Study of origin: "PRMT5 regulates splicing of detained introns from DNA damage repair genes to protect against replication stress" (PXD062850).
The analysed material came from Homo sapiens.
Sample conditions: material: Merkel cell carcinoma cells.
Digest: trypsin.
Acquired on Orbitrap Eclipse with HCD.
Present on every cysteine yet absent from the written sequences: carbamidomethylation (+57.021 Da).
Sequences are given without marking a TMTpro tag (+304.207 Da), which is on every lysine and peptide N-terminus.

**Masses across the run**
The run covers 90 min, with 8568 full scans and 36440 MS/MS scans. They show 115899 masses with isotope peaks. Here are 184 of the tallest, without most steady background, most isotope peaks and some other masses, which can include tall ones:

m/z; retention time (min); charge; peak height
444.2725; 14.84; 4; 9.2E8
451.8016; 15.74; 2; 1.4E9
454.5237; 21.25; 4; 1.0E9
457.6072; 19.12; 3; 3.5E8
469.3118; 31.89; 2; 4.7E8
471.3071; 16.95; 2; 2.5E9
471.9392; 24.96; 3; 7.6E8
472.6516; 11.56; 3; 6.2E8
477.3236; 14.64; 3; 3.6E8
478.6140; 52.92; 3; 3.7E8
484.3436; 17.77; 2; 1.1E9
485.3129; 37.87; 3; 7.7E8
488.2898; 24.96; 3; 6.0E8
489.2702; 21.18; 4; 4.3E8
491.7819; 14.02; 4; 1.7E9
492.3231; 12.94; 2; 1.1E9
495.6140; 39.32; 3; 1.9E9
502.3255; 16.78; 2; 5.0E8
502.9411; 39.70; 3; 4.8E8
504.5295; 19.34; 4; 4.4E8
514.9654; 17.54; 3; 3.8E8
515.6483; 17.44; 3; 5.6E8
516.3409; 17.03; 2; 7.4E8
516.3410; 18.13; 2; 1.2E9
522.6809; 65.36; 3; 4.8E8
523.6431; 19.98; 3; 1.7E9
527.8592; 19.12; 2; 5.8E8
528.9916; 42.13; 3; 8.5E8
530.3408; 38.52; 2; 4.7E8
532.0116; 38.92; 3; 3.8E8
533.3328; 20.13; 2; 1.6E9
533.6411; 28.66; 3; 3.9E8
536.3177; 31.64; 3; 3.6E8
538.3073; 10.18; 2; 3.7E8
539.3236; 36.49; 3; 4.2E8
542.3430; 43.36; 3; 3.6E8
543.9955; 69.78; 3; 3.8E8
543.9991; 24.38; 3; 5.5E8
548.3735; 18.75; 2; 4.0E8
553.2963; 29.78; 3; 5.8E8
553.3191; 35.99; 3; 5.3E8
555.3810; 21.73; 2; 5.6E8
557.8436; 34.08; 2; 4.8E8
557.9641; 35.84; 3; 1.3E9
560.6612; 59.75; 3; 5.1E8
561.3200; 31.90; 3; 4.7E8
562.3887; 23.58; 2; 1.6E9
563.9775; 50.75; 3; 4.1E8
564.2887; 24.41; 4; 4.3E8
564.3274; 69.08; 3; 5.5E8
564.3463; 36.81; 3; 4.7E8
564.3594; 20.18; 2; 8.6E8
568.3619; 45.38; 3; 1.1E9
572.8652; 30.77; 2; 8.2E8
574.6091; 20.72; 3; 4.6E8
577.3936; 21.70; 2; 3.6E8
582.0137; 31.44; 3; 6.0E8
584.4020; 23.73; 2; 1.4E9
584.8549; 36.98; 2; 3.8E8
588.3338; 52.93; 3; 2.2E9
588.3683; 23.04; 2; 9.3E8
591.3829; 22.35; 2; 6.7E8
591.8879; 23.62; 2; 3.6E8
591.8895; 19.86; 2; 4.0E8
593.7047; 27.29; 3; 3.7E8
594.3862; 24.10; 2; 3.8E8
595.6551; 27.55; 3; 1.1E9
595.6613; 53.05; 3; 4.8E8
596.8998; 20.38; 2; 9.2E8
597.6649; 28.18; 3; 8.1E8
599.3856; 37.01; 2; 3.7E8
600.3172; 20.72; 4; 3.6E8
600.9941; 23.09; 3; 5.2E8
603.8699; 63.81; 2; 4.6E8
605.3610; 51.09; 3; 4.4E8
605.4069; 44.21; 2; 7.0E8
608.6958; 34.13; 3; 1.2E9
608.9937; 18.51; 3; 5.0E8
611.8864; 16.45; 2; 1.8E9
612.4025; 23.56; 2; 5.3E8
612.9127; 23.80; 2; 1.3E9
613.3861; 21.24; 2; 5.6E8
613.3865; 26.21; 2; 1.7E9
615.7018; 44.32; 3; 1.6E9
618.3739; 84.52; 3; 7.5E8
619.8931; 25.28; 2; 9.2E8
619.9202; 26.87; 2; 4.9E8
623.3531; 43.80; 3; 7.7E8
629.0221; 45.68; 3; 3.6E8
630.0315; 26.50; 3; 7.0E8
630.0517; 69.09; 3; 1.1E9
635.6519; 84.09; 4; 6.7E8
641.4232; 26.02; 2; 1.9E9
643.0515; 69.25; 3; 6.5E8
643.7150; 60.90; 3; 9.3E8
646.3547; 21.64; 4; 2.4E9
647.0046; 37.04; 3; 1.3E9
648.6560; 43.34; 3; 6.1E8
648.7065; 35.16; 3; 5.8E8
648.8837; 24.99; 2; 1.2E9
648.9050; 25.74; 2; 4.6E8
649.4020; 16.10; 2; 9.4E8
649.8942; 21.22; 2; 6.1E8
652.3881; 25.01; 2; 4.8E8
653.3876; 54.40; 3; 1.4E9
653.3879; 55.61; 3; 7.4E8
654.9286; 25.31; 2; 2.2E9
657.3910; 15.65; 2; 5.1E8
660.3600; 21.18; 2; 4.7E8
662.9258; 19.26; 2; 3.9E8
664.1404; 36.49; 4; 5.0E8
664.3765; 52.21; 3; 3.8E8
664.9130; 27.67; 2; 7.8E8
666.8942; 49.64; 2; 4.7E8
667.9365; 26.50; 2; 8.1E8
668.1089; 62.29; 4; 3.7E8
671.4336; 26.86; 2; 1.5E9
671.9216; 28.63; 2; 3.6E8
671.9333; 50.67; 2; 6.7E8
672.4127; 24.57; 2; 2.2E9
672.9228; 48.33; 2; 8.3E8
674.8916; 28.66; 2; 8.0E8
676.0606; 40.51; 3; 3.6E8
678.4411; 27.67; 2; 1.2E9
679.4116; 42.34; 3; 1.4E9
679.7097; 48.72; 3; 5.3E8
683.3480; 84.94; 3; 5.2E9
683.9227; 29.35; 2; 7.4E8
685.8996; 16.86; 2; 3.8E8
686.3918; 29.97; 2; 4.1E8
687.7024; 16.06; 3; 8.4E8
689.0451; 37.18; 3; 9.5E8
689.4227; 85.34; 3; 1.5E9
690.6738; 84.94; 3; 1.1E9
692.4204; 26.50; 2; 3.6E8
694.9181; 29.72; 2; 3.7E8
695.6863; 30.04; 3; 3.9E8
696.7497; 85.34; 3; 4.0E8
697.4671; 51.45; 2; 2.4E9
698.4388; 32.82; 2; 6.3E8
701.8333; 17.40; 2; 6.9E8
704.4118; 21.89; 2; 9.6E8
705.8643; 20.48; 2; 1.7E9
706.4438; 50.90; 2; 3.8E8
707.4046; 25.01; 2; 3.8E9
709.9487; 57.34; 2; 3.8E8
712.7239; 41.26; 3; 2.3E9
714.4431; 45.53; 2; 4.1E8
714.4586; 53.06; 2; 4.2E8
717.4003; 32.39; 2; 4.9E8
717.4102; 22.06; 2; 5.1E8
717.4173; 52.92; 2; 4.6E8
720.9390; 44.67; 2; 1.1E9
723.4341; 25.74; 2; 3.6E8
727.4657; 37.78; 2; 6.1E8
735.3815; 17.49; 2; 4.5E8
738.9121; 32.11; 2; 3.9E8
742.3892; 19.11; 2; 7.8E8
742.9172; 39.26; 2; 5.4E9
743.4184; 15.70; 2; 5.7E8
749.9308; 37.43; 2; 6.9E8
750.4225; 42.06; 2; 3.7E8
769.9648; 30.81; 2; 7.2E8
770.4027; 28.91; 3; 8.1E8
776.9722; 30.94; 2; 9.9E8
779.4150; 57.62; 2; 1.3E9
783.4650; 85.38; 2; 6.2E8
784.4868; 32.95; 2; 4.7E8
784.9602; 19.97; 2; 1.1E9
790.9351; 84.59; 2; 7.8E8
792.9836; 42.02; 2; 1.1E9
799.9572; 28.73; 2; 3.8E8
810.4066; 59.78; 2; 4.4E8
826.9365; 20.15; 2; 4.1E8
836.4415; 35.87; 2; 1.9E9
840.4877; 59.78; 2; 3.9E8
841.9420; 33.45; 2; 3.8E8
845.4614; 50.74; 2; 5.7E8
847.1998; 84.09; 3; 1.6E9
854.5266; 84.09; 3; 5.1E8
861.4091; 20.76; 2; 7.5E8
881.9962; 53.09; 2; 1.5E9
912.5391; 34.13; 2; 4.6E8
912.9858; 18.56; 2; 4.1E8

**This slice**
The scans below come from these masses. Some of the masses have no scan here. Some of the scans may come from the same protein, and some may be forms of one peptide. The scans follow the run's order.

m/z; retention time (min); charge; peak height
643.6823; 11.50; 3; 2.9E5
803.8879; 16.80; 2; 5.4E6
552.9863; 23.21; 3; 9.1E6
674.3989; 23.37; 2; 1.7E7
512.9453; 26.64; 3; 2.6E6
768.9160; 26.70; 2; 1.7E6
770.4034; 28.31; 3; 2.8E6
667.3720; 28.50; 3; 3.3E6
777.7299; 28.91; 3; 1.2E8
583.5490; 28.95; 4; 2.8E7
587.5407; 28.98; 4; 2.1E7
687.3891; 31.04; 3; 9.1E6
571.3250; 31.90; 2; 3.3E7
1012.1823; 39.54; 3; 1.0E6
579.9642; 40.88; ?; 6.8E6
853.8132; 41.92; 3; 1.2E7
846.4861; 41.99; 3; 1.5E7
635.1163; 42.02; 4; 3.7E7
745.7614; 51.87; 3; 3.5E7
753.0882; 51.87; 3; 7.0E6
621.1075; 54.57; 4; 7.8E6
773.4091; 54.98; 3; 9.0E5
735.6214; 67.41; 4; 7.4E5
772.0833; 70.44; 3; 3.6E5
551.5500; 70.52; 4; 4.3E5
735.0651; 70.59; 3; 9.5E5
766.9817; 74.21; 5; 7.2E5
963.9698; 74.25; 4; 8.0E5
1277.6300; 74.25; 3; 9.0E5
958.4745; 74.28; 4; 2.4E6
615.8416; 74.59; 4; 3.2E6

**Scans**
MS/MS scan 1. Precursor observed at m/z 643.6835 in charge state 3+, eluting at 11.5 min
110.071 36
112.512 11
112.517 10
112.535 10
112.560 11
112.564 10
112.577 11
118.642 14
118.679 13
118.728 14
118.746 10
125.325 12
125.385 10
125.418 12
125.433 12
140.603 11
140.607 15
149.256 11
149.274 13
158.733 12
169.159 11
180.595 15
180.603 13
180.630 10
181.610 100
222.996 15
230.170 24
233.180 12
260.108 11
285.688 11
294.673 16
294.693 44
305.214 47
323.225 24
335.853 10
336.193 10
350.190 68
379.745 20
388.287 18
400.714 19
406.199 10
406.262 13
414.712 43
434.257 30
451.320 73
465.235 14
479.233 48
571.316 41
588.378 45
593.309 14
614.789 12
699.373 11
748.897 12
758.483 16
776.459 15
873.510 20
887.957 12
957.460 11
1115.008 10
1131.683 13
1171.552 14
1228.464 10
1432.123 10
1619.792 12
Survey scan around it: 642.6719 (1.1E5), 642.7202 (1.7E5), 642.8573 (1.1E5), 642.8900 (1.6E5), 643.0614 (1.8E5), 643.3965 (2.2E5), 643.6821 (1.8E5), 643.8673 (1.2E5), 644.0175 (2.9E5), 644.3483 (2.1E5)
Interpretation: EHQEEVDGLHK
Estimated probability: 0.99
Ion assignments: 451.320 y1, 588.378 y2, 294.693 y2++, 758.483 y4, 379.745 y4++, 873.510 y5, 434.257 b1, 571.316 b2, 699.373 b3, 350.190 b3++, 414.712 b4++, 957.460 b5, 479.233 b5++, 1171.552 b7, 614.789 b8++, 406.199 b4-NH3++, 406.262 a1, 110.071 imm. H, 305.214 cleaved tag

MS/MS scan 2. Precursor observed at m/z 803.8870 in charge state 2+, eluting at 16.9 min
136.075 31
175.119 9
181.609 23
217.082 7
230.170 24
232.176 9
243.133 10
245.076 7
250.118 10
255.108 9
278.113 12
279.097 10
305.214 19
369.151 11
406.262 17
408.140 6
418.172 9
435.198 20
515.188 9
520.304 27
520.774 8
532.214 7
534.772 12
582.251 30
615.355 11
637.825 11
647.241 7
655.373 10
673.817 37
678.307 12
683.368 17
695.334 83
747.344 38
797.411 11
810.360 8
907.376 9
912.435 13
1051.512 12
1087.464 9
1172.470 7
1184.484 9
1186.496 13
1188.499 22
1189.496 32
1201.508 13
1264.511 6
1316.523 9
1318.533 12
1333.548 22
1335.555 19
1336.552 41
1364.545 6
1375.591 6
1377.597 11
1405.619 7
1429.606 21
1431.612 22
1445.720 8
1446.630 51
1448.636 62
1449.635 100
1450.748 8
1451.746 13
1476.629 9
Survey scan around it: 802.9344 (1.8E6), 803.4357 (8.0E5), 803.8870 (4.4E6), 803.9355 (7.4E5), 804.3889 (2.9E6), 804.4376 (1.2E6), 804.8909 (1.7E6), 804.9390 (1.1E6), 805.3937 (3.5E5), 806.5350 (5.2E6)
Interpretation: TNYNDRYDEI
Estimated probability: 0.99
Ion assignments: 695.334 y5, 810.360 y6, 1087.464 y8, 1201.508 y9, 406.262 b1, 520.304 b2, 683.368 b3, 797.411 b4, 912.435 b5, 534.772 b6++, 673.817 b8++, 243.133 y2-H2O, 678.307 y5-NH3, 907.376 y7-NH3, 1184.484 y9-NH3, 1051.512 b6-NH3, 655.373 a3, 408.140 YDE internal, 435.198 DRY internal, 136.075 imm. Y, 305.214 cleaved tag

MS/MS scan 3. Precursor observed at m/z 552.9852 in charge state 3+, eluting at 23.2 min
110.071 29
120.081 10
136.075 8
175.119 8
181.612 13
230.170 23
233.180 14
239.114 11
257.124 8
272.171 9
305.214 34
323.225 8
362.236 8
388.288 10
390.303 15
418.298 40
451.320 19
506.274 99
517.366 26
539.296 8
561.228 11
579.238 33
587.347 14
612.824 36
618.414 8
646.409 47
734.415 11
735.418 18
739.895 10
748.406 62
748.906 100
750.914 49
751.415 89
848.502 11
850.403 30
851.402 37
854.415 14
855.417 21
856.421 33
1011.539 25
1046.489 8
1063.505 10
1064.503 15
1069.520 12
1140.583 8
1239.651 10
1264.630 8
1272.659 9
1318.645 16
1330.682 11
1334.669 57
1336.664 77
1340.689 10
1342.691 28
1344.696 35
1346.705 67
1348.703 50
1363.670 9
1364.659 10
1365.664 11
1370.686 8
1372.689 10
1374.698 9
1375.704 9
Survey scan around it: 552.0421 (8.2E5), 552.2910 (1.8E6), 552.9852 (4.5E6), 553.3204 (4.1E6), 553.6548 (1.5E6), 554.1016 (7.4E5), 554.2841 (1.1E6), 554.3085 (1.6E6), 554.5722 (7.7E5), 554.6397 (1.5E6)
Interpretation: unidentified

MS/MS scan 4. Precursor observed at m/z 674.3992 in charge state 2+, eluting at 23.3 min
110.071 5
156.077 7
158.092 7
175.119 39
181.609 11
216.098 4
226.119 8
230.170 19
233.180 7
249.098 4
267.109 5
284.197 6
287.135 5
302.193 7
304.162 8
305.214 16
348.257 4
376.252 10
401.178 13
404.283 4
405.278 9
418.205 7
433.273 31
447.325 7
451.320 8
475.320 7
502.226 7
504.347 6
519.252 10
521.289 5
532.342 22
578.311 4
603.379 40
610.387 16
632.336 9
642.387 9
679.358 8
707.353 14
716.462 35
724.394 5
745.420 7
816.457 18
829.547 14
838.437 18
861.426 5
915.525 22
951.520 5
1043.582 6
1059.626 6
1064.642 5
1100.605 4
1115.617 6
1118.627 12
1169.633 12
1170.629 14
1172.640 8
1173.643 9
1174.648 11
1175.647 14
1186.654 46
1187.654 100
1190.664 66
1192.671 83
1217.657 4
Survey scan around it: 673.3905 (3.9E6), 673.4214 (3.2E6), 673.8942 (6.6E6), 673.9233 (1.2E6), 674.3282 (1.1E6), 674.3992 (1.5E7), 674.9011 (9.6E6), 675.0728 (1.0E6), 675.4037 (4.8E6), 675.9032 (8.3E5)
Interpretation: QVALLTNER
Estimated probability: 0.99
Ion assignments: 175.119 y1, 304.162 y2, 418.205 y3, 519.252 y4, 632.336 y5, 745.420 y6, 816.457 y7, 915.525 y8, 433.273 b1, 532.342 b2, 603.379 b3, 716.462 b4, 829.547 b5, 158.092 y1-NH3, 287.135 y2-NH3, 401.178 y3-NH3, 502.226 y4-NH3, 405.278 a1, 504.347 a2, 284.197 VAL internal, 305.214 cleaved tag

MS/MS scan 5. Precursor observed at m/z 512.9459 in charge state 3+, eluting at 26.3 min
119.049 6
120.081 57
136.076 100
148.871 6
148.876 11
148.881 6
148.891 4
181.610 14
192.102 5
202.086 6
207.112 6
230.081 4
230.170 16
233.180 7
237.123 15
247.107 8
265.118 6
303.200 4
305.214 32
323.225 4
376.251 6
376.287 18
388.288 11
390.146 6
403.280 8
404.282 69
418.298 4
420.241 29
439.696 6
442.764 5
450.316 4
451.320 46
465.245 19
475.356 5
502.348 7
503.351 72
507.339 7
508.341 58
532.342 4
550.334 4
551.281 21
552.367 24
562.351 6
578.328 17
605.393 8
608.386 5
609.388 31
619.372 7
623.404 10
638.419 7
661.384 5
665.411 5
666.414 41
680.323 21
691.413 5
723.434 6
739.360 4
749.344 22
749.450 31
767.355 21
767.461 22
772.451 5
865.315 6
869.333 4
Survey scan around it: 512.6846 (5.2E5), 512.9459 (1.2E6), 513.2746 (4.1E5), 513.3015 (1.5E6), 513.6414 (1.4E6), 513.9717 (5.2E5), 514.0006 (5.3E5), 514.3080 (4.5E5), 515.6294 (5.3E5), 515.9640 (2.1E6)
Interpretation: DMESFATK
Estimated probability: 0.99
Ion assignments: 451.320 y1, 552.367 y2, 623.404 y3, 420.241 b1, 551.281 b2, 680.323 b3, 767.355 b4, 605.393 y3-H2O, 303.200 y3-H2O++, 749.344 b4-H2O, 739.360 a4, 120.081 imm. F, 305.214 cleaved tag

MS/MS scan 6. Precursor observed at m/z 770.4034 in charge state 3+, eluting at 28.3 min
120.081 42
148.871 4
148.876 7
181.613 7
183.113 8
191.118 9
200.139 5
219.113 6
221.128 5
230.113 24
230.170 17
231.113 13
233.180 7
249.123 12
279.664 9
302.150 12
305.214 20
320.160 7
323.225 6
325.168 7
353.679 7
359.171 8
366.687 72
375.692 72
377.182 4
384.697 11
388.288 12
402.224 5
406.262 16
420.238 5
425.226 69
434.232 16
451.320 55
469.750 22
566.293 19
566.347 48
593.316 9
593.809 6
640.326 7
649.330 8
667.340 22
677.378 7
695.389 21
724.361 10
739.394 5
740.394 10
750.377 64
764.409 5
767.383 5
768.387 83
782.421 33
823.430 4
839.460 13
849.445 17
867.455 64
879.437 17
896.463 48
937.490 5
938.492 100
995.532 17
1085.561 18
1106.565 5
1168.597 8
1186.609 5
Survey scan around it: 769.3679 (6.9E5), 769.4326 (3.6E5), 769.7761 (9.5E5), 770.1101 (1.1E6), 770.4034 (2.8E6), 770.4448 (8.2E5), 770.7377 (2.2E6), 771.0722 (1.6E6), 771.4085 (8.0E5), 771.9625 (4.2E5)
Interpretation: TCTTVAFTQVNSEDK
Estimated probability: 0.99
Ion assignments: 451.320 y1, 566.347 y2, 695.389 y3, 782.421 y4, 896.463 y5, 995.532 y6, 406.262 b1, 566.293 b2, 667.340 b3, 768.387 b4, 867.455 b5, 938.492 b6, 1085.561 b7, 1186.609 b8, 677.378 y3-H2O, 764.409 y4-H2O, 879.437 y5-NH3, 1106.565 y7-NH3, 649.330 b3-H2O, 750.377 b4-H2O, 849.445 b5-H2O, 1168.597 b8-H2O, 740.394 a4, 839.460 a5, 191.118 AF-CO internal, 219.113 AF internal, 221.128 FT-CO internal, 230.113 TQ internal, 231.113 FT-H2O internal, 249.123 FT internal, 302.150 AFT-H2O internal, 320.160 AFT internal, 359.171 FTQ-H2O internal, 377.182 FTQ internal, 120.081 imm. F, 305.214 cleaved tag

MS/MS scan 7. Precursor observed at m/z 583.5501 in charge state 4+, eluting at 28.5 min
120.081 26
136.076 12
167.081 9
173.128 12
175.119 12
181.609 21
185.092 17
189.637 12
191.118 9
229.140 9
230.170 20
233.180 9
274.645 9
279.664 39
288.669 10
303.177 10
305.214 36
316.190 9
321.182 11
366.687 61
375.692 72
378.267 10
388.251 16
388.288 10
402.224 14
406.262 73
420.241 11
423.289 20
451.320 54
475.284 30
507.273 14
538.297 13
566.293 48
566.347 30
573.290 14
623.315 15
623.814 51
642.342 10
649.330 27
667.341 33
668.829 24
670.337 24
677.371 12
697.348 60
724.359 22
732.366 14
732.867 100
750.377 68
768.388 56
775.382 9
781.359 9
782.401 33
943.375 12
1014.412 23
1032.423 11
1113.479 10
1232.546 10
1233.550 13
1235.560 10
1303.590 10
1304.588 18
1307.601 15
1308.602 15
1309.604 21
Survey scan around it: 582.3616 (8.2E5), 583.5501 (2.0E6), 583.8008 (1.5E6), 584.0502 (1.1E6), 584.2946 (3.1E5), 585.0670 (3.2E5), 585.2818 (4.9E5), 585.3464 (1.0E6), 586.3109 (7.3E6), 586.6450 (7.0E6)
Compared with scan 6, this peptide measures about 21.98 Da heavier. Recurring here: scan 6's b1, b2, b3, b4, y1 and y2.
Interpretation: TCTTVAFTQVNSEDK, carrying a sodium ion in place of a proton (+21.982 Da) at an undetermined site
Estimated probability: 0.90
Ion assignments: 451.320 y1, 566.347 y2, 573.290 y7++, 623.814 y8++, 697.348 y9++, 732.867 y10++, 782.401 y11++, 406.262 b1, 566.293 b2, 667.341 b3, 768.388 b4, 724.359 y10-NH3++, 649.330 b3-H2O, 750.377 b4-H2O, 378.267 a1, 538.297 a2, 120.081 imm. F, 305.214 cleaved tag

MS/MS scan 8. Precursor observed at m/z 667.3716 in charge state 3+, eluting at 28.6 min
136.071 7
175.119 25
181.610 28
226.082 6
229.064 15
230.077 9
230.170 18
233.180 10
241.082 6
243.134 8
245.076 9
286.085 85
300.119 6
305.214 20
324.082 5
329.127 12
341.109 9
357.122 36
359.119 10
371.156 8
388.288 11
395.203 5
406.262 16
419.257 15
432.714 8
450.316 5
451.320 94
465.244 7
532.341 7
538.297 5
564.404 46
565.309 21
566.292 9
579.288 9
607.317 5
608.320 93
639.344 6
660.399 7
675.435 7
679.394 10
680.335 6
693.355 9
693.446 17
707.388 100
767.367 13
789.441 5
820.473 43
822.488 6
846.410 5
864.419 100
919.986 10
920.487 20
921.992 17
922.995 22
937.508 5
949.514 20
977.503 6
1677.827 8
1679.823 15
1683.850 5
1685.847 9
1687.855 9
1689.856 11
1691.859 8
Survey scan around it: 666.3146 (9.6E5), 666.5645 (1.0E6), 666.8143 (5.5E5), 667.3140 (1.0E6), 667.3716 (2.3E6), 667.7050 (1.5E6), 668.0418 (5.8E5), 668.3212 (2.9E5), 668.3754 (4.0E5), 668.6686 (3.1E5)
Interpretation: NLQEAKEQFER
Estimated probability: 0.90
Ion assignments: 175.119 y1, 579.288 y4, 419.257 b1, 532.341 b2, 660.399 b3, 789.441 b4, 305.214 cleaved tag
Probable second peptide in the scan: TSDVLENDEEIK (3+, m/z 667.36): 451.320 y1, 564.404 y2, 608.320 b3, 693.446 y3, 707.388 b4, 820.473 b5, 822.488 y4, 937.508 y5, 949.514 b6

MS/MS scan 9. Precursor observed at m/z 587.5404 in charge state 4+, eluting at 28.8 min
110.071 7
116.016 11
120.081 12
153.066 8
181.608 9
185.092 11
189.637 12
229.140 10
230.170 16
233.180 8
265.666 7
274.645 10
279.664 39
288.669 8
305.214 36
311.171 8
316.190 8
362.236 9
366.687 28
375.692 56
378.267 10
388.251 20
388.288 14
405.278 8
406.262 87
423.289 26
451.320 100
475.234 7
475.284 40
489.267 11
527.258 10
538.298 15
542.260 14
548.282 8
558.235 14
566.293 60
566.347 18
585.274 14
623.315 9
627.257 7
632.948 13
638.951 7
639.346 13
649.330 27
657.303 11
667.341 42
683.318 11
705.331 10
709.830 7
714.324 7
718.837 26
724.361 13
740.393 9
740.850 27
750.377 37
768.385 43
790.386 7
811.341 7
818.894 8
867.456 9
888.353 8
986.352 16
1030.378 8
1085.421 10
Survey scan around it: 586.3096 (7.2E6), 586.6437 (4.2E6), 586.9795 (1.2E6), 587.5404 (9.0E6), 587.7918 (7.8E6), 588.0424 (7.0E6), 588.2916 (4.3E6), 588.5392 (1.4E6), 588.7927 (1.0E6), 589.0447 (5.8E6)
Compared with scan 6, this peptide measures about 37.94 Da heavier. Shared peaks include that scan's b1, b2, b3, b4, b5, y1 and y2.
Interpretation: TCTTVAFTQVNSEDK, carrying a calcium ion in place of two protons (+37.947 Da) at an undetermined site
Estimated probability: 0.90
Ion assignments: 451.320 y1, 566.347 y2, 705.331 y9++, 740.850 y10++, 790.386 y11++, 406.262 b1, 566.293 b2, 667.341 b3, 768.385 b4, 867.456 b5, 548.282 b2-H2O, 649.330 b3-H2O, 750.377 b4-H2O, 378.267 a1, 538.298 a2, 639.346 a3, 740.393 a4, 120.081 imm. F, 305.214 cleaved tag

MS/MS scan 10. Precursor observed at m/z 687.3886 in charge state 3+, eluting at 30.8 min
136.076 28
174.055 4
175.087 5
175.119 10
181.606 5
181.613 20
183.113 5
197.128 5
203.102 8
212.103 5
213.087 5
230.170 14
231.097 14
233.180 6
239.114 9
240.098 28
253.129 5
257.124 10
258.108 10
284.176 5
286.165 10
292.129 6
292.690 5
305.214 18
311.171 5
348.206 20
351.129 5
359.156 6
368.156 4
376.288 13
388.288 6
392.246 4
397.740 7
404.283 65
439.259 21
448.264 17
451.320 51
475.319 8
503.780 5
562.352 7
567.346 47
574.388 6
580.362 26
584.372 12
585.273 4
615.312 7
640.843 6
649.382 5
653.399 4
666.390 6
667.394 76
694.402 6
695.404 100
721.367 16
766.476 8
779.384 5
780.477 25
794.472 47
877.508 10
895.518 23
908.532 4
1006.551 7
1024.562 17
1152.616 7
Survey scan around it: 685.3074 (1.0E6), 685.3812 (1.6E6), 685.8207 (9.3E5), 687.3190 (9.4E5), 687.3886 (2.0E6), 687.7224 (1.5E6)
Interpretation: VYQVTEQQISEK
Estimated probability: 0.99
Ion assignments: 451.320 y1, 580.362 y2, 667.394 y3, 780.477 y4, 908.532 y5, 404.283 b1, 567.346 b2, 695.404 b3, 794.472 b4, 895.518 b5, 1024.562 b6, 1152.616 b7, 562.352 y2-H2O, 649.382 y3-H2O, 877.508 b5-H2O, 1006.551 b6-H2O, 376.288 a1, 766.476 a4, 203.102 TE-CO internal, 213.087 TE-H2O internal, 231.097 TE internal, 240.098 EQ-H2O internal, 257.124 QQ internal, 258.108 EQ internal, 292.129 YQ internal, 359.156 TEQ internal, 136.076 imm. Y, 305.214 cleaved tag

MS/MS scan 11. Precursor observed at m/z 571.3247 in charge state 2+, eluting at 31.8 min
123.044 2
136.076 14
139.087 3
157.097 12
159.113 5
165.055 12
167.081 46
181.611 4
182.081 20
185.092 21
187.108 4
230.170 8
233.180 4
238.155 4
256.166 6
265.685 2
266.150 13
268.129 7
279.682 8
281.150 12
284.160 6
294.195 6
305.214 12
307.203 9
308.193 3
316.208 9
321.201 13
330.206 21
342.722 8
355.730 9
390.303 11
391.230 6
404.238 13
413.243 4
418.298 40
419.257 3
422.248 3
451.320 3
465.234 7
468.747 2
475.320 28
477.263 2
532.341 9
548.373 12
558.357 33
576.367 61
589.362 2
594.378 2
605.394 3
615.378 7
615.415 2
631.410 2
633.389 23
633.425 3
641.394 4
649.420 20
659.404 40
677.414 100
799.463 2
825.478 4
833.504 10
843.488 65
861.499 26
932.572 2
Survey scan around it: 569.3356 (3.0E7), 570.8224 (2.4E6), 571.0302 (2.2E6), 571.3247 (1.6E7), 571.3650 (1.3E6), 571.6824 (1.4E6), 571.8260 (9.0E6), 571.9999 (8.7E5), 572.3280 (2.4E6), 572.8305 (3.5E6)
Interpretation: LGTTPSVY
Estimated probability: 0.99
Ion assignments: 182.081 y1, 281.150 y2, 465.234 y4, 418.298 b1, 475.320 b2, 576.367 b3, 677.414 b4, 861.499 b6, 558.357 b3-H2O, 659.404 b4-H2O, 843.488 b6-H2O, 390.303 a1, 548.373 a3, 649.420 a4, 833.504 a6, 157.097 PS-CO internal, 159.113 SV-CO internal, 167.081 PS-H2O internal, 185.092 PS internal, 187.108 SV internal, 266.150 PSV-H2O internal, 284.160 PSV internal, 136.076 imm. Y, 305.214 cleaved tag

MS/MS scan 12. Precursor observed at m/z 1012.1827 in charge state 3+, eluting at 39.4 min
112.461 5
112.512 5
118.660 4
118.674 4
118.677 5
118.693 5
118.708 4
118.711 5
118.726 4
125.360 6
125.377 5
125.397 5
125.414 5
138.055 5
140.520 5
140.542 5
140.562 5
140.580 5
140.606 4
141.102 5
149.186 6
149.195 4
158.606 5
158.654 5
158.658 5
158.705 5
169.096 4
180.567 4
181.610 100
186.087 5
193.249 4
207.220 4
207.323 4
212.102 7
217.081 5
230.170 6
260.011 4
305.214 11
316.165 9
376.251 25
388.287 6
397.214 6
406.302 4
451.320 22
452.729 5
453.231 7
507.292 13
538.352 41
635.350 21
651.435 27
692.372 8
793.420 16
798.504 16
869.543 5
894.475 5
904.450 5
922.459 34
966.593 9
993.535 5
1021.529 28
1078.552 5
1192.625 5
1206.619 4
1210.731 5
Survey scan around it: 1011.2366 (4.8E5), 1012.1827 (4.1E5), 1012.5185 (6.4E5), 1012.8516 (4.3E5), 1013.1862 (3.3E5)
Interpretation: AMQGTEVGQTDQTDSTGGPAFLSK
Estimated probability: 0.99
Ion assignments: 451.320 y1, 538.352 y2, 651.435 y3, 798.504 y4, 869.543 y5, 966.593 y6, 376.251 b1, 507.292 b2, 635.350 b3, 692.372 b4, 793.420 b5, 922.459 b6, 1021.529 b7, 1078.552 b8, 1206.619 b9, 904.450 b6-H2O, 993.535 a7, 141.102 PA-CO internal, 169.096 PA internal, 186.087 QG internal, 212.102 GGP internal, 217.081 TD internal, 316.165 PAF internal, 305.214 cleaved tag

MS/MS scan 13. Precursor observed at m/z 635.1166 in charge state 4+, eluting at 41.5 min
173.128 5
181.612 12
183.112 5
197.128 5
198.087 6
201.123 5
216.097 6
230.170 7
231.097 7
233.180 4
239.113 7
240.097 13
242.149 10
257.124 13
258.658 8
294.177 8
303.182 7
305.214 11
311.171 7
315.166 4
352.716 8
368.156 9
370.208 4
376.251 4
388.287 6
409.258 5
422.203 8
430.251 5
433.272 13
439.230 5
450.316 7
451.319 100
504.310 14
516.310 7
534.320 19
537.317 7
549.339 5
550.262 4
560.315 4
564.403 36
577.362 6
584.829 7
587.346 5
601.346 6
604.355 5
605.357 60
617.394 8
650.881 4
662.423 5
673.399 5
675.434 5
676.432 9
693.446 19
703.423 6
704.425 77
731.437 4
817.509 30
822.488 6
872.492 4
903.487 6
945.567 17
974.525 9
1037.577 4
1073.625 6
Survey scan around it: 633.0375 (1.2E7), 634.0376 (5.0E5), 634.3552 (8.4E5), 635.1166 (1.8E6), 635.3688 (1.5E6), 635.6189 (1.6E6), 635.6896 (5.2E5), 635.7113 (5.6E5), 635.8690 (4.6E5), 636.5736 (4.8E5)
Interpretation: QTAVLQQQVTVNTEELK
Estimated probability: 0.99
Ion assignments: 451.319 y1, 564.403 y2, 693.446 y3, 822.488 y4, 1037.577 y6, 433.272 b1, 534.320 b2, 605.357 b3, 704.425 b4, 817.509 b5, 945.567 b6, 1073.625 b7, 675.434 y3-H2O, 560.315 y7-NH3++, 516.310 b2-H2O, 587.346 b3-H2O, 577.362 a3, 676.432 a4, 173.128 VT-CO internal, 183.112 VT-H2O internal, 198.087 NT-H2O internal, 201.123 VT internal, 216.097 NT internal, 231.097 TE internal, 242.149 LQ internal, 257.124 QQ internal, 315.166 TVN internal, 370.208 LQQ internal, 305.214 cleaved tag

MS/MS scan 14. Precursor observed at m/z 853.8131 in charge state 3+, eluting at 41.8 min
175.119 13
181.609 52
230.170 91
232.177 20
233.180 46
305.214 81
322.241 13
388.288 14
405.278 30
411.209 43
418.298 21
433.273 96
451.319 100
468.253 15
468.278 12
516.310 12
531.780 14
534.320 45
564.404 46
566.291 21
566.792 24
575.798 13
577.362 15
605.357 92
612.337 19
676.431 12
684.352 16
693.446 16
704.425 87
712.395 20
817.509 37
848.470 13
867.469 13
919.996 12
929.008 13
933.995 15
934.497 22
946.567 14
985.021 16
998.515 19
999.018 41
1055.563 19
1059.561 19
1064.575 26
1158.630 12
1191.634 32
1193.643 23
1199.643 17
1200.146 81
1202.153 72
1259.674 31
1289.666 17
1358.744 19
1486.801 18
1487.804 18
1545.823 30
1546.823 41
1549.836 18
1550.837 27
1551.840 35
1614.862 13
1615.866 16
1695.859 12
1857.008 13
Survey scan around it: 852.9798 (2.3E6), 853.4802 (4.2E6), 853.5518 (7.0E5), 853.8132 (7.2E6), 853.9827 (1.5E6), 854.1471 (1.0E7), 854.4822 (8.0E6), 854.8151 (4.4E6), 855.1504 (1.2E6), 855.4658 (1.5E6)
Against scan 13, this peptide measures about 21.98 Da heavier. The peaks in common include scan 13's b1, b2, b3, b4, b5, y1, y2 and y3. Moved by the same mass: scan 13's y6 to 1059.561.
Interpretation: QTAVLQQQVTVNTEELK + a sodium ion in place of a proton (+21.982 Da) (site open)
Estimated probability: 0.90
Ion assignments: 451.319 y1, 564.404 y2, 693.446 y3, 1059.561 y6, 1158.630 y7, 1259.674 y8, 1358.744 y9, 1486.801 y10, 1614.862 y11, 433.273 b1, 534.320 b2, 605.357 b3, 704.425 b4, 817.509 b5, 919.996 y13-NH3++, 1055.563 y16-NH3++, 516.310 b2-H2O, 405.278 a1, 577.362 a3, 676.431 a4, 305.214 cleaved tag, 1487.804 y10 isotope, 1615.866 y11 isotope

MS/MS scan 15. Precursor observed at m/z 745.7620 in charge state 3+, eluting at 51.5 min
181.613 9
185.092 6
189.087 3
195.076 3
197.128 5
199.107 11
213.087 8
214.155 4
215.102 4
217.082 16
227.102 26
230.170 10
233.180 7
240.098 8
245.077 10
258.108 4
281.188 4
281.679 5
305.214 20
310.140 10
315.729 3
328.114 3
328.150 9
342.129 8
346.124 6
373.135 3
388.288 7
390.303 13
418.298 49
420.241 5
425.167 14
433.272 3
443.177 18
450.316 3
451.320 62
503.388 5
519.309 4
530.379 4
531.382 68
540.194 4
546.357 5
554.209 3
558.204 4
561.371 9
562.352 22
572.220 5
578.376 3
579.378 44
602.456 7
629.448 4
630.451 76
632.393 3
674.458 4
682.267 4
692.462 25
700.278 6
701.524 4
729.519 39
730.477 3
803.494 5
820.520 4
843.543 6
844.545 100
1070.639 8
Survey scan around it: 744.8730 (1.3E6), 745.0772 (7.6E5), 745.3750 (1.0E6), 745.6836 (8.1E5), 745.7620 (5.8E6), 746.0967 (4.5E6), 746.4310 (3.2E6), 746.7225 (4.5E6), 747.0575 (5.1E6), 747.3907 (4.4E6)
Interpretation: LLVVDPETDEQLQK
Estimated probability: 0.99
Ion assignments: 451.320 y1, 579.378 y2, 692.462 y3, 820.520 y4, 418.298 b1, 531.382 b2, 630.451 b3, 729.519 b4, 844.545 b5, 1070.639 b7, 561.371 y2-H2O, 562.352 y2-NH3, 281.679 y2-NH3++, 803.494 y4-NH3, 390.303 a1, 503.388 a2, 602.456 a3, 701.524 a4, 185.092 DP-CO internal, 189.087 TD-CO internal, 199.107 PE-CO internal, 213.087 DP internal, 215.102 VD internal, 217.082 TD internal, 227.102 PE internal, 240.098 EQ-H2O internal, 245.077 DE internal, 258.108 EQ internal, 310.140 PET-H2O internal, 328.114 ETD-H2O internal, 328.150 PET internal, 342.129 DPE internal, 346.124 ETD internal, 373.135 DEQ internal, 443.177 DPET internal, 572.220 PETDE internal, 700.278 PETDEQ internal, 305.214 cleaved tag

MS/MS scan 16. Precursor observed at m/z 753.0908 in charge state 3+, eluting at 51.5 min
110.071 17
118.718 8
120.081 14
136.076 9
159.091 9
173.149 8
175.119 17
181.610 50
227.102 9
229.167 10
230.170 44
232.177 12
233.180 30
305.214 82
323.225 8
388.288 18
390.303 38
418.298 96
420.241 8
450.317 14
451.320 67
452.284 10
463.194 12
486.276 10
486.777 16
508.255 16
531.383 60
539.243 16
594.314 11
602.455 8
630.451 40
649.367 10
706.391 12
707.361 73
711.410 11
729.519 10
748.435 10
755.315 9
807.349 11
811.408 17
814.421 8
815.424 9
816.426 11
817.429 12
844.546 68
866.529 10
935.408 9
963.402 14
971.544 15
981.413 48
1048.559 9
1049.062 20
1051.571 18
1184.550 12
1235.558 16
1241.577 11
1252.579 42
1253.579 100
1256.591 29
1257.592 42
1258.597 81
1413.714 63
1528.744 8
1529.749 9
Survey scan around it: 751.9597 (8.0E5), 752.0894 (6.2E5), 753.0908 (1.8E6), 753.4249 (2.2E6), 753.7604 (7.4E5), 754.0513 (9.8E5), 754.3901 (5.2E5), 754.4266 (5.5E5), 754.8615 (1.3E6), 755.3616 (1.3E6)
Relative to scan 15, this peptide measures about 21.99 Da heavier. Recurring here: scan 15's b1, b2, b3, b4, b5 and y1.
Interpretation: LLVVDPETDEQLQK with a sodium ion in place of a proton (+21.982 Da); the site is not settled
Estimated probability: 0.90
Ion assignments: 451.320 y1, 971.544 y5, 486.276 y5++, 594.314 y7++, 1413.714 y9, 707.361 y9++, 1528.744 y10, 418.298 b1, 531.383 b2, 630.451 b3, 729.519 b4, 844.546 b5, 390.303 a1, 602.455 a3, 305.214 cleaved tag, 1529.749 y10 isotope

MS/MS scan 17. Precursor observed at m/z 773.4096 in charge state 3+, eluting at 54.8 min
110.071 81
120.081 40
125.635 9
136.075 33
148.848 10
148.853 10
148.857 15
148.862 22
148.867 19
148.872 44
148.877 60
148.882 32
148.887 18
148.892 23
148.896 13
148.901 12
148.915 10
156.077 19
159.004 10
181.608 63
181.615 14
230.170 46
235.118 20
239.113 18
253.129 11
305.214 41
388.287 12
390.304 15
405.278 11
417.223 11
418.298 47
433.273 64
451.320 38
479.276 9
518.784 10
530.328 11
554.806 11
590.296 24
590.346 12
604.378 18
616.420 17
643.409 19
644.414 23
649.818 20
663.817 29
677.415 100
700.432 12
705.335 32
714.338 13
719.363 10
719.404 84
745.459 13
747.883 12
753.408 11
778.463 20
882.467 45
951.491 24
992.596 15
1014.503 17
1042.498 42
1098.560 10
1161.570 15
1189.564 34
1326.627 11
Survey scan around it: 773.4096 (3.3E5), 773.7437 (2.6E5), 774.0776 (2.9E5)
Interpretation: LWDYCFHTLTPEK
Estimated probability: 0.99
Ion assignments: 451.320 y1, 677.415 y3, 778.463 y4, 992.596 y6, 418.298 b1, 604.378 b2, 719.404 b3, 882.467 b4, 1042.498 b5, 1189.564 b6, 1326.627 b7, 663.817 b7++, 714.338 b8++, 705.335 b8-H2O++, 390.304 a1, 1014.503 a5, 1161.570 a6, 239.113 HT internal, 110.071 imm. H, 120.081 imm. F, 136.075 imm. Y, 305.214 cleaved tag

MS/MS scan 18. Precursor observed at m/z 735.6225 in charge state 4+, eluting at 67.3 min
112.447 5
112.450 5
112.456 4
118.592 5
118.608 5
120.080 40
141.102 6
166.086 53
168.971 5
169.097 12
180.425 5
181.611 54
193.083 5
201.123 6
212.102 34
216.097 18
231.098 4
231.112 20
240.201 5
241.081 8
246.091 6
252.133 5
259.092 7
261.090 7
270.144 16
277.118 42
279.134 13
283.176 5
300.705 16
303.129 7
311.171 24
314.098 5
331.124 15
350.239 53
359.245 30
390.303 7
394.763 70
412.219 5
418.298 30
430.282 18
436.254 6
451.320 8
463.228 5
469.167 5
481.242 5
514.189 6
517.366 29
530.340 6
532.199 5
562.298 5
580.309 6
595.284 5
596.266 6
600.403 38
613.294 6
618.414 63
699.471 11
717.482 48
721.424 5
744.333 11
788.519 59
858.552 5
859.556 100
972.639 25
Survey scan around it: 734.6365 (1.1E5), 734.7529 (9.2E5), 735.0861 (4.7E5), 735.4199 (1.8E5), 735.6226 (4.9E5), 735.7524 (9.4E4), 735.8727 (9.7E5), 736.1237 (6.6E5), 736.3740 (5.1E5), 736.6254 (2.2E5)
Interpretation: IVTVAAISQDSNPATPNVSTNMEEF
Estimated probability: 0.90
Ion assignments: 166.086 y1, 418.298 b1, 517.366 b2, 618.414 b3, 717.482 b4, 788.519 b5, 859.556 b6, 972.639 b7, 277.118 y2-H2O, 600.403 b3-H2O, 699.471 b4-H2O, 390.303 a1, 141.102 PA-CO internal, 169.097 PA internal, 201.123 VT internal, 212.102 NP internal, 216.097 SQ internal, 231.098 EE-CO internal, 241.081 EE-H2O internal, 246.091 NM internal, 252.133 PAT-H2O internal, 259.092 EE internal, 261.090 ME internal, 270.144 PAT internal, 303.129 STN internal, 311.171 PNV internal, 331.124 SQD internal, 412.219 TPNV internal, 481.242 PATPN internal, 580.309 PATPNV internal, 613.294 PNVSTN internal, 120.080 imm. F

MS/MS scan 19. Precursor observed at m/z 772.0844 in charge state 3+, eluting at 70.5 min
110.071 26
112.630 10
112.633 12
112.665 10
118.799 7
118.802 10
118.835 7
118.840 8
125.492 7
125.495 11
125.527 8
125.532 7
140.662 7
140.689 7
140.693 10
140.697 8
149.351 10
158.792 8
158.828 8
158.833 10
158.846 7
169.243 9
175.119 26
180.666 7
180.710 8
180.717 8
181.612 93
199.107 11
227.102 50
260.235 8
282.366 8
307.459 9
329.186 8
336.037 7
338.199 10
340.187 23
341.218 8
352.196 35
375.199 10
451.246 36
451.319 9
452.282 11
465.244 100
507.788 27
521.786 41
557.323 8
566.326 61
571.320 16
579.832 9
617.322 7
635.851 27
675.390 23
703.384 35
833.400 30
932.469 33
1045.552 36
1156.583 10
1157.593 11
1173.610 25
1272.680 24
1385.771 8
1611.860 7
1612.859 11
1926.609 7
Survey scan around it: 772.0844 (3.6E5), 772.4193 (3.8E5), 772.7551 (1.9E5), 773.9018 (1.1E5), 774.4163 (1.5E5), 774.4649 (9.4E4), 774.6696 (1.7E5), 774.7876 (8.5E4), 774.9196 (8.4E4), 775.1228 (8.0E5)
Interpretation: FNHPEIVQLVSELEAER
Estimated probability: 0.99
Ion assignments: 175.119 y1, 375.199 y3, 617.322 y5, 833.400 y7, 932.469 y8, 1045.552 y9, 1173.610 y10, 1272.680 y11, 1385.771 y12, 1611.860 y14, 452.282 b1, 566.326 b2, 703.384 b3, 352.196 b3++, 465.244 b5++, 521.786 b6++, 571.320 b7++, 1156.583 y10-NH3, 675.390 a3, 199.107 PE-CO internal, 227.102 PE internal, 340.187 PEI internal, 341.218 IVQ internal, 110.071 imm. H, 1157.593 y10-NH3 isotope, 1612.859 y14 isotope

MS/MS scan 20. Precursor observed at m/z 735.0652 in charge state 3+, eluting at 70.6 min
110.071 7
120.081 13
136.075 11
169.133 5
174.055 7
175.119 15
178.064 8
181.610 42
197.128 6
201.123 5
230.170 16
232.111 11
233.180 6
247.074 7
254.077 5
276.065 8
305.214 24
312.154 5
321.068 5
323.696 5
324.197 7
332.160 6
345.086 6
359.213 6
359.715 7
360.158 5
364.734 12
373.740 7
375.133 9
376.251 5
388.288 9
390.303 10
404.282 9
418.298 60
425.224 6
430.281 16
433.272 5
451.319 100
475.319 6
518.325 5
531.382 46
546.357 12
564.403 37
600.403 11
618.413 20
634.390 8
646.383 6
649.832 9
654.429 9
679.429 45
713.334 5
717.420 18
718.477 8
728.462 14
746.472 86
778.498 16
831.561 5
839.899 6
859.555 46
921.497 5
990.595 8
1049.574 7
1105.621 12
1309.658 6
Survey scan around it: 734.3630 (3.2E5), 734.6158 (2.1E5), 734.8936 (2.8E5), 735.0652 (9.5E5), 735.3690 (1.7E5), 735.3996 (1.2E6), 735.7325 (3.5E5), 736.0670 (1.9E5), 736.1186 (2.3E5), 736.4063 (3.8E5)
Interpretation: LISQLMDCCVDIK
Estimated probability: 0.99
Ion assignments: 451.319 y1, 564.403 y2, 679.429 y3, 778.498 y4, 418.298 b1, 531.382 b2, 618.413 b3, 746.472 b4, 859.555 b5, 990.595 b6, 1105.621 b7, 921.497 y5-NH3, 600.403 b3-H2O, 728.462 b4-H2O, 390.303 a1, 718.477 a4, 831.561 a5, 201.123 IS internal, 247.074 MD internal, 276.065 DC internal, 321.068 CC internal, 360.158 LMD internal, 375.133 CVD internal, 305.214 cleaved tag

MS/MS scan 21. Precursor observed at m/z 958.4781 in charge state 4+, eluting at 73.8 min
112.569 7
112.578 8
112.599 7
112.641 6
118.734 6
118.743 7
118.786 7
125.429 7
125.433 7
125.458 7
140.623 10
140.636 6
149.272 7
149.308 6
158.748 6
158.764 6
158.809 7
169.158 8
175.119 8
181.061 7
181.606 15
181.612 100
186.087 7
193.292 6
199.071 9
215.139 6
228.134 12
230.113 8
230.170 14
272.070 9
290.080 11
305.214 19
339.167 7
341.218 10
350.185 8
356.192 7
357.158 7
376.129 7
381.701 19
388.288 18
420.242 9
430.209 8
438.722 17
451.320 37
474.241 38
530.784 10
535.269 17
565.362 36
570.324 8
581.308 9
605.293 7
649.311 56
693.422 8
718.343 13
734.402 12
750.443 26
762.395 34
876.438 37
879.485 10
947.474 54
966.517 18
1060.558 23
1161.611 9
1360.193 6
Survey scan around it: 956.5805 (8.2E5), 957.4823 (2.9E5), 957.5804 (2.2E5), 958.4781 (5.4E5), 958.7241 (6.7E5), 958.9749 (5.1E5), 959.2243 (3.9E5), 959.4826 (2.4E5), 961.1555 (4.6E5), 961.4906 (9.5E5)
Interpretation: DDNINALTNCITQLNLLECESESEGQNK
Estimated probability: 0.90
Ion assignments: 451.320 y1, 565.362 y2, 693.422 y3, 750.443 y4, 879.485 y5, 966.517 y6, 420.242 b1, 535.269 b2, 649.311 b3, 762.395 b4, 876.438 b5, 947.474 b6, 1060.558 b7, 1161.611 b8, 734.402 a4, 341.218 LNL internal, 356.192 QLN internal, 376.129 TNC internal, 305.214 cleaved tag

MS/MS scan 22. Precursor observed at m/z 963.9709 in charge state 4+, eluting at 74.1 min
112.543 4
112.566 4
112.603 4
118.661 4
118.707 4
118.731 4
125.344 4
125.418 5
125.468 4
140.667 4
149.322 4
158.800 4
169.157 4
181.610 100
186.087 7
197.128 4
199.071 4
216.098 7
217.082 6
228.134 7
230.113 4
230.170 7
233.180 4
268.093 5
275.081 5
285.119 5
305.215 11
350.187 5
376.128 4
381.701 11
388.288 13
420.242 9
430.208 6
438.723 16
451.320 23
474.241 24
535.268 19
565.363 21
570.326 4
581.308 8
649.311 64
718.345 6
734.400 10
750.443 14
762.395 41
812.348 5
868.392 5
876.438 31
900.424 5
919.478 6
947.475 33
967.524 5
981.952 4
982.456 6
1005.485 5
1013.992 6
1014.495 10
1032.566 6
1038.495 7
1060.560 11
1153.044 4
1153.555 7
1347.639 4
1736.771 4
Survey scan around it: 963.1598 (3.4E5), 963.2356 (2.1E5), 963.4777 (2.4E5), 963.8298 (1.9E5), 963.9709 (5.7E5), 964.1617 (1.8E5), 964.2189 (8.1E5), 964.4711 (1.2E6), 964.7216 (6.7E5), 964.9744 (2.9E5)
Relative to scan 21, this peptide measures about 21.97 Da heavier. The peaks in common include that scan's b3, b4, b5, b6, b7, y1, y2 and y4.
Interpretation: DDNINALTNCITQLNLLECESESEGQNK, carrying a sodium ion in place of a proton (+21.982 Da) at an undetermined site
Estimated probability: 0.90
Ion assignments: 451.320 y1, 565.363 y2, 750.443 y4, 868.392 y12++, 981.952 y14++, 1038.495 y15++, 1153.044 y17++, 420.242 b1, 535.268 b2, 649.311 b3, 762.395 b4, 876.438 b5, 947.475 b6, 1060.560 b7, 734.400 a4, 919.478 a6, 1032.566 a7, 186.087 NA internal, 199.071 ES-H2O internal, 216.098 TN internal, 217.082 ES internal, 228.134 NI internal, 230.113 TQ internal, 275.081 NC internal, 376.128 TNC internal, 305.215 cleaved tag, 982.456 y14++ isotope, 1153.555 y17++ isotope

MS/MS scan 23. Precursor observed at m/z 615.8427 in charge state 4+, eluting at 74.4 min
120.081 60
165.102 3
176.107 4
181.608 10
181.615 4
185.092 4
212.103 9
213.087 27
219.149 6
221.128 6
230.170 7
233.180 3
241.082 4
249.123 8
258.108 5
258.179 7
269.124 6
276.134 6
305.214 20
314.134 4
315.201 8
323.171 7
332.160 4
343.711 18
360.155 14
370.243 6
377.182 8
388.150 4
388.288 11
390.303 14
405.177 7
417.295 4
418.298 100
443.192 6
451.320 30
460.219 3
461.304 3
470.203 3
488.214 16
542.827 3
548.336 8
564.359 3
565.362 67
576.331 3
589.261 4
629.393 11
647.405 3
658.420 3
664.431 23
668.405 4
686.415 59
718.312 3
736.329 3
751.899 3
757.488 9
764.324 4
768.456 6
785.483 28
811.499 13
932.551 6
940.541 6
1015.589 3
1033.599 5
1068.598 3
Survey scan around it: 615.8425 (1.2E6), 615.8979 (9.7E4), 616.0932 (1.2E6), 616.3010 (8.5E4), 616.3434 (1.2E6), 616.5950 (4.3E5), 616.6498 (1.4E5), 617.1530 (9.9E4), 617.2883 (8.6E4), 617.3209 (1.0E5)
Interpretation: LPNGVFTPDFQEFVNK
Estimated probability: 0.99
Ion assignments: 451.320 y1, 565.362 y2, 664.431 y3, 811.499 y4, 940.541 y5, 1068.598 y6, 418.298 b1, 629.393 b3, 686.415 b4, 785.483 b5, 932.551 b6, 1033.599 b7, 548.336 y2-NH3, 647.405 y3-NH3, 668.405 b4-H2O, 768.456 b5-NH3, 1015.589 b7-H2O, 390.303 a1, 658.420 a4, 757.488 a5, 185.092 PD-CO internal, 212.103 PN internal, 213.087 PD internal, 221.128 FT-CO internal, 249.123 FT internal, 258.108 QE internal, 269.124 PNG internal, 276.134 FQ internal, 314.134 TPD internal, 360.155 PDF internal, 405.177 FQE internal, 488.214 PDFQ internal, 764.324 PDFQEF internal, 120.081 imm. F, 305.214 cleaved tag

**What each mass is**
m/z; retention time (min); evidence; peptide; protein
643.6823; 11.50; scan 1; EHQEEVDGLHK; KRT20 (or a close relative)
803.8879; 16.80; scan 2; TNYNDRYDEI; RPL7A
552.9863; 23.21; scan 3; not assigned; -
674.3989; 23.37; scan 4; QVALLTNER; ORC3
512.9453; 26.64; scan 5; DMESFATK; ORC3
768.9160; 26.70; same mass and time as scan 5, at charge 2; DMESFATK; ORC3
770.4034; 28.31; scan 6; TCTTVAFTQVNSEDK; RPL7A
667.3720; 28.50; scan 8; NLQEAKEQFER; KRT20 (or a close relative)
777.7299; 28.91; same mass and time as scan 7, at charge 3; TCTTVAFTQVNSEDK with a sodium ion in place of a proton (+21.982 Da); the site is not settled; RPL7A
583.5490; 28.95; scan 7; TCTTVAFTQVNSEDK and a sodium ion in place of a proton (+21.982 Da), position not fixed by the fragments; RPL7A
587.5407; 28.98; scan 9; TCTTVAFTQVNSEDK plus a calcium ion in place of two protons (+37.947 Da), site not determined; RPL7A
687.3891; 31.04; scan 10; VYQVTEQQISEK; MIA3
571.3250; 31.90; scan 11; LGTTPSVY; KRT20 (or a close relative)
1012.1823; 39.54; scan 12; AMQGTEVGQTDQTDSTGGPAFLSK; MIA3
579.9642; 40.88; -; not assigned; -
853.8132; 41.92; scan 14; QTAVLQQQVTVNTEELK and a sodium ion in place of a proton (+21.982 Da), position not fixed by the fragments; KRT20 (or a close relative)
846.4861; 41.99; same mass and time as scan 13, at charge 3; QTAVLQQQVTVNTEELK; KRT20 (or a close relative)
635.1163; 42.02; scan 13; QTAVLQQQVTVNTEELK; KRT20 (or a close relative)
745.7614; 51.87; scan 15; LLVVDPETDEQLQK; NHERF1
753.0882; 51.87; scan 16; LLVVDPETDEQLQK and a sodium ion in place of a proton (+21.982 Da), position not fixed by the fragments; NHERF1
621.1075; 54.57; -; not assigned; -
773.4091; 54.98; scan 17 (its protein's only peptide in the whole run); LWDYCFHTLTPEK; FA2H (rests on one peptide)
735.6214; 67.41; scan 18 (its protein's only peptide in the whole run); IVTVAAISQDSNPATPNVSTNMEEF; SP4 (rests on one peptide)
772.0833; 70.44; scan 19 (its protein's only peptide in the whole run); FNHPEIVQLVSELEAER; HDDC2 (rests on one peptide)
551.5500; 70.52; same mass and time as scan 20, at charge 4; LISQLMDCCVDIK; ORC3
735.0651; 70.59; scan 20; LISQLMDCCVDIK; ORC3
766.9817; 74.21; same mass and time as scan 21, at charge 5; DDNINALTNCITQLNLLECESESEGQNK; MIA3
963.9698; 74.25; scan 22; DDNINALTNCITQLNLLECESESEGQNK + a sodium ion in place of a proton (+21.982 Da) (site open); MIA3
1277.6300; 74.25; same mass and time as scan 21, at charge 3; DDNINALTNCITQLNLLECESESEGQNK; MIA3
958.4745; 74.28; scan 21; DDNINALTNCITQLNLLECESESEGQNK; MIA3
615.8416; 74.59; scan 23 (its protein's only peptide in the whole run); LPNGVFTPDFQEFVNK; MAP2K2 (rests on one peptide)

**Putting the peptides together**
- Scans 1, 8, 11, 13 and 14: 4 peptides of Keratin, type I cytoskeletal 20 (KRT20, P35900). These scans cover residues 29-36, 207-217 and 253-280 of its 424 residues.
- Scans 2, 6, 7 and 9: 2 peptides of Large ribosomal subunit protein eL8 (RPL7A, P62424). These scans cover residues 198-212 and 224-233 of its 266 residues.
- Scans 4, 5 and 20: 3 peptides of Origin recognition complex subunit 3 (ORC3, Q9UBD5). These scans cover residues 151-163, 221-228 and 384-392 of its 711 residues.
- Scans 10, 12, 21 and 22: 3 peptides of Transport and Golgi organization protein 1 homolog (MIA3, Q5JRA6). These scans cover residues 696-719, 1208-1219 and 1399-1426 of its 1907 residues.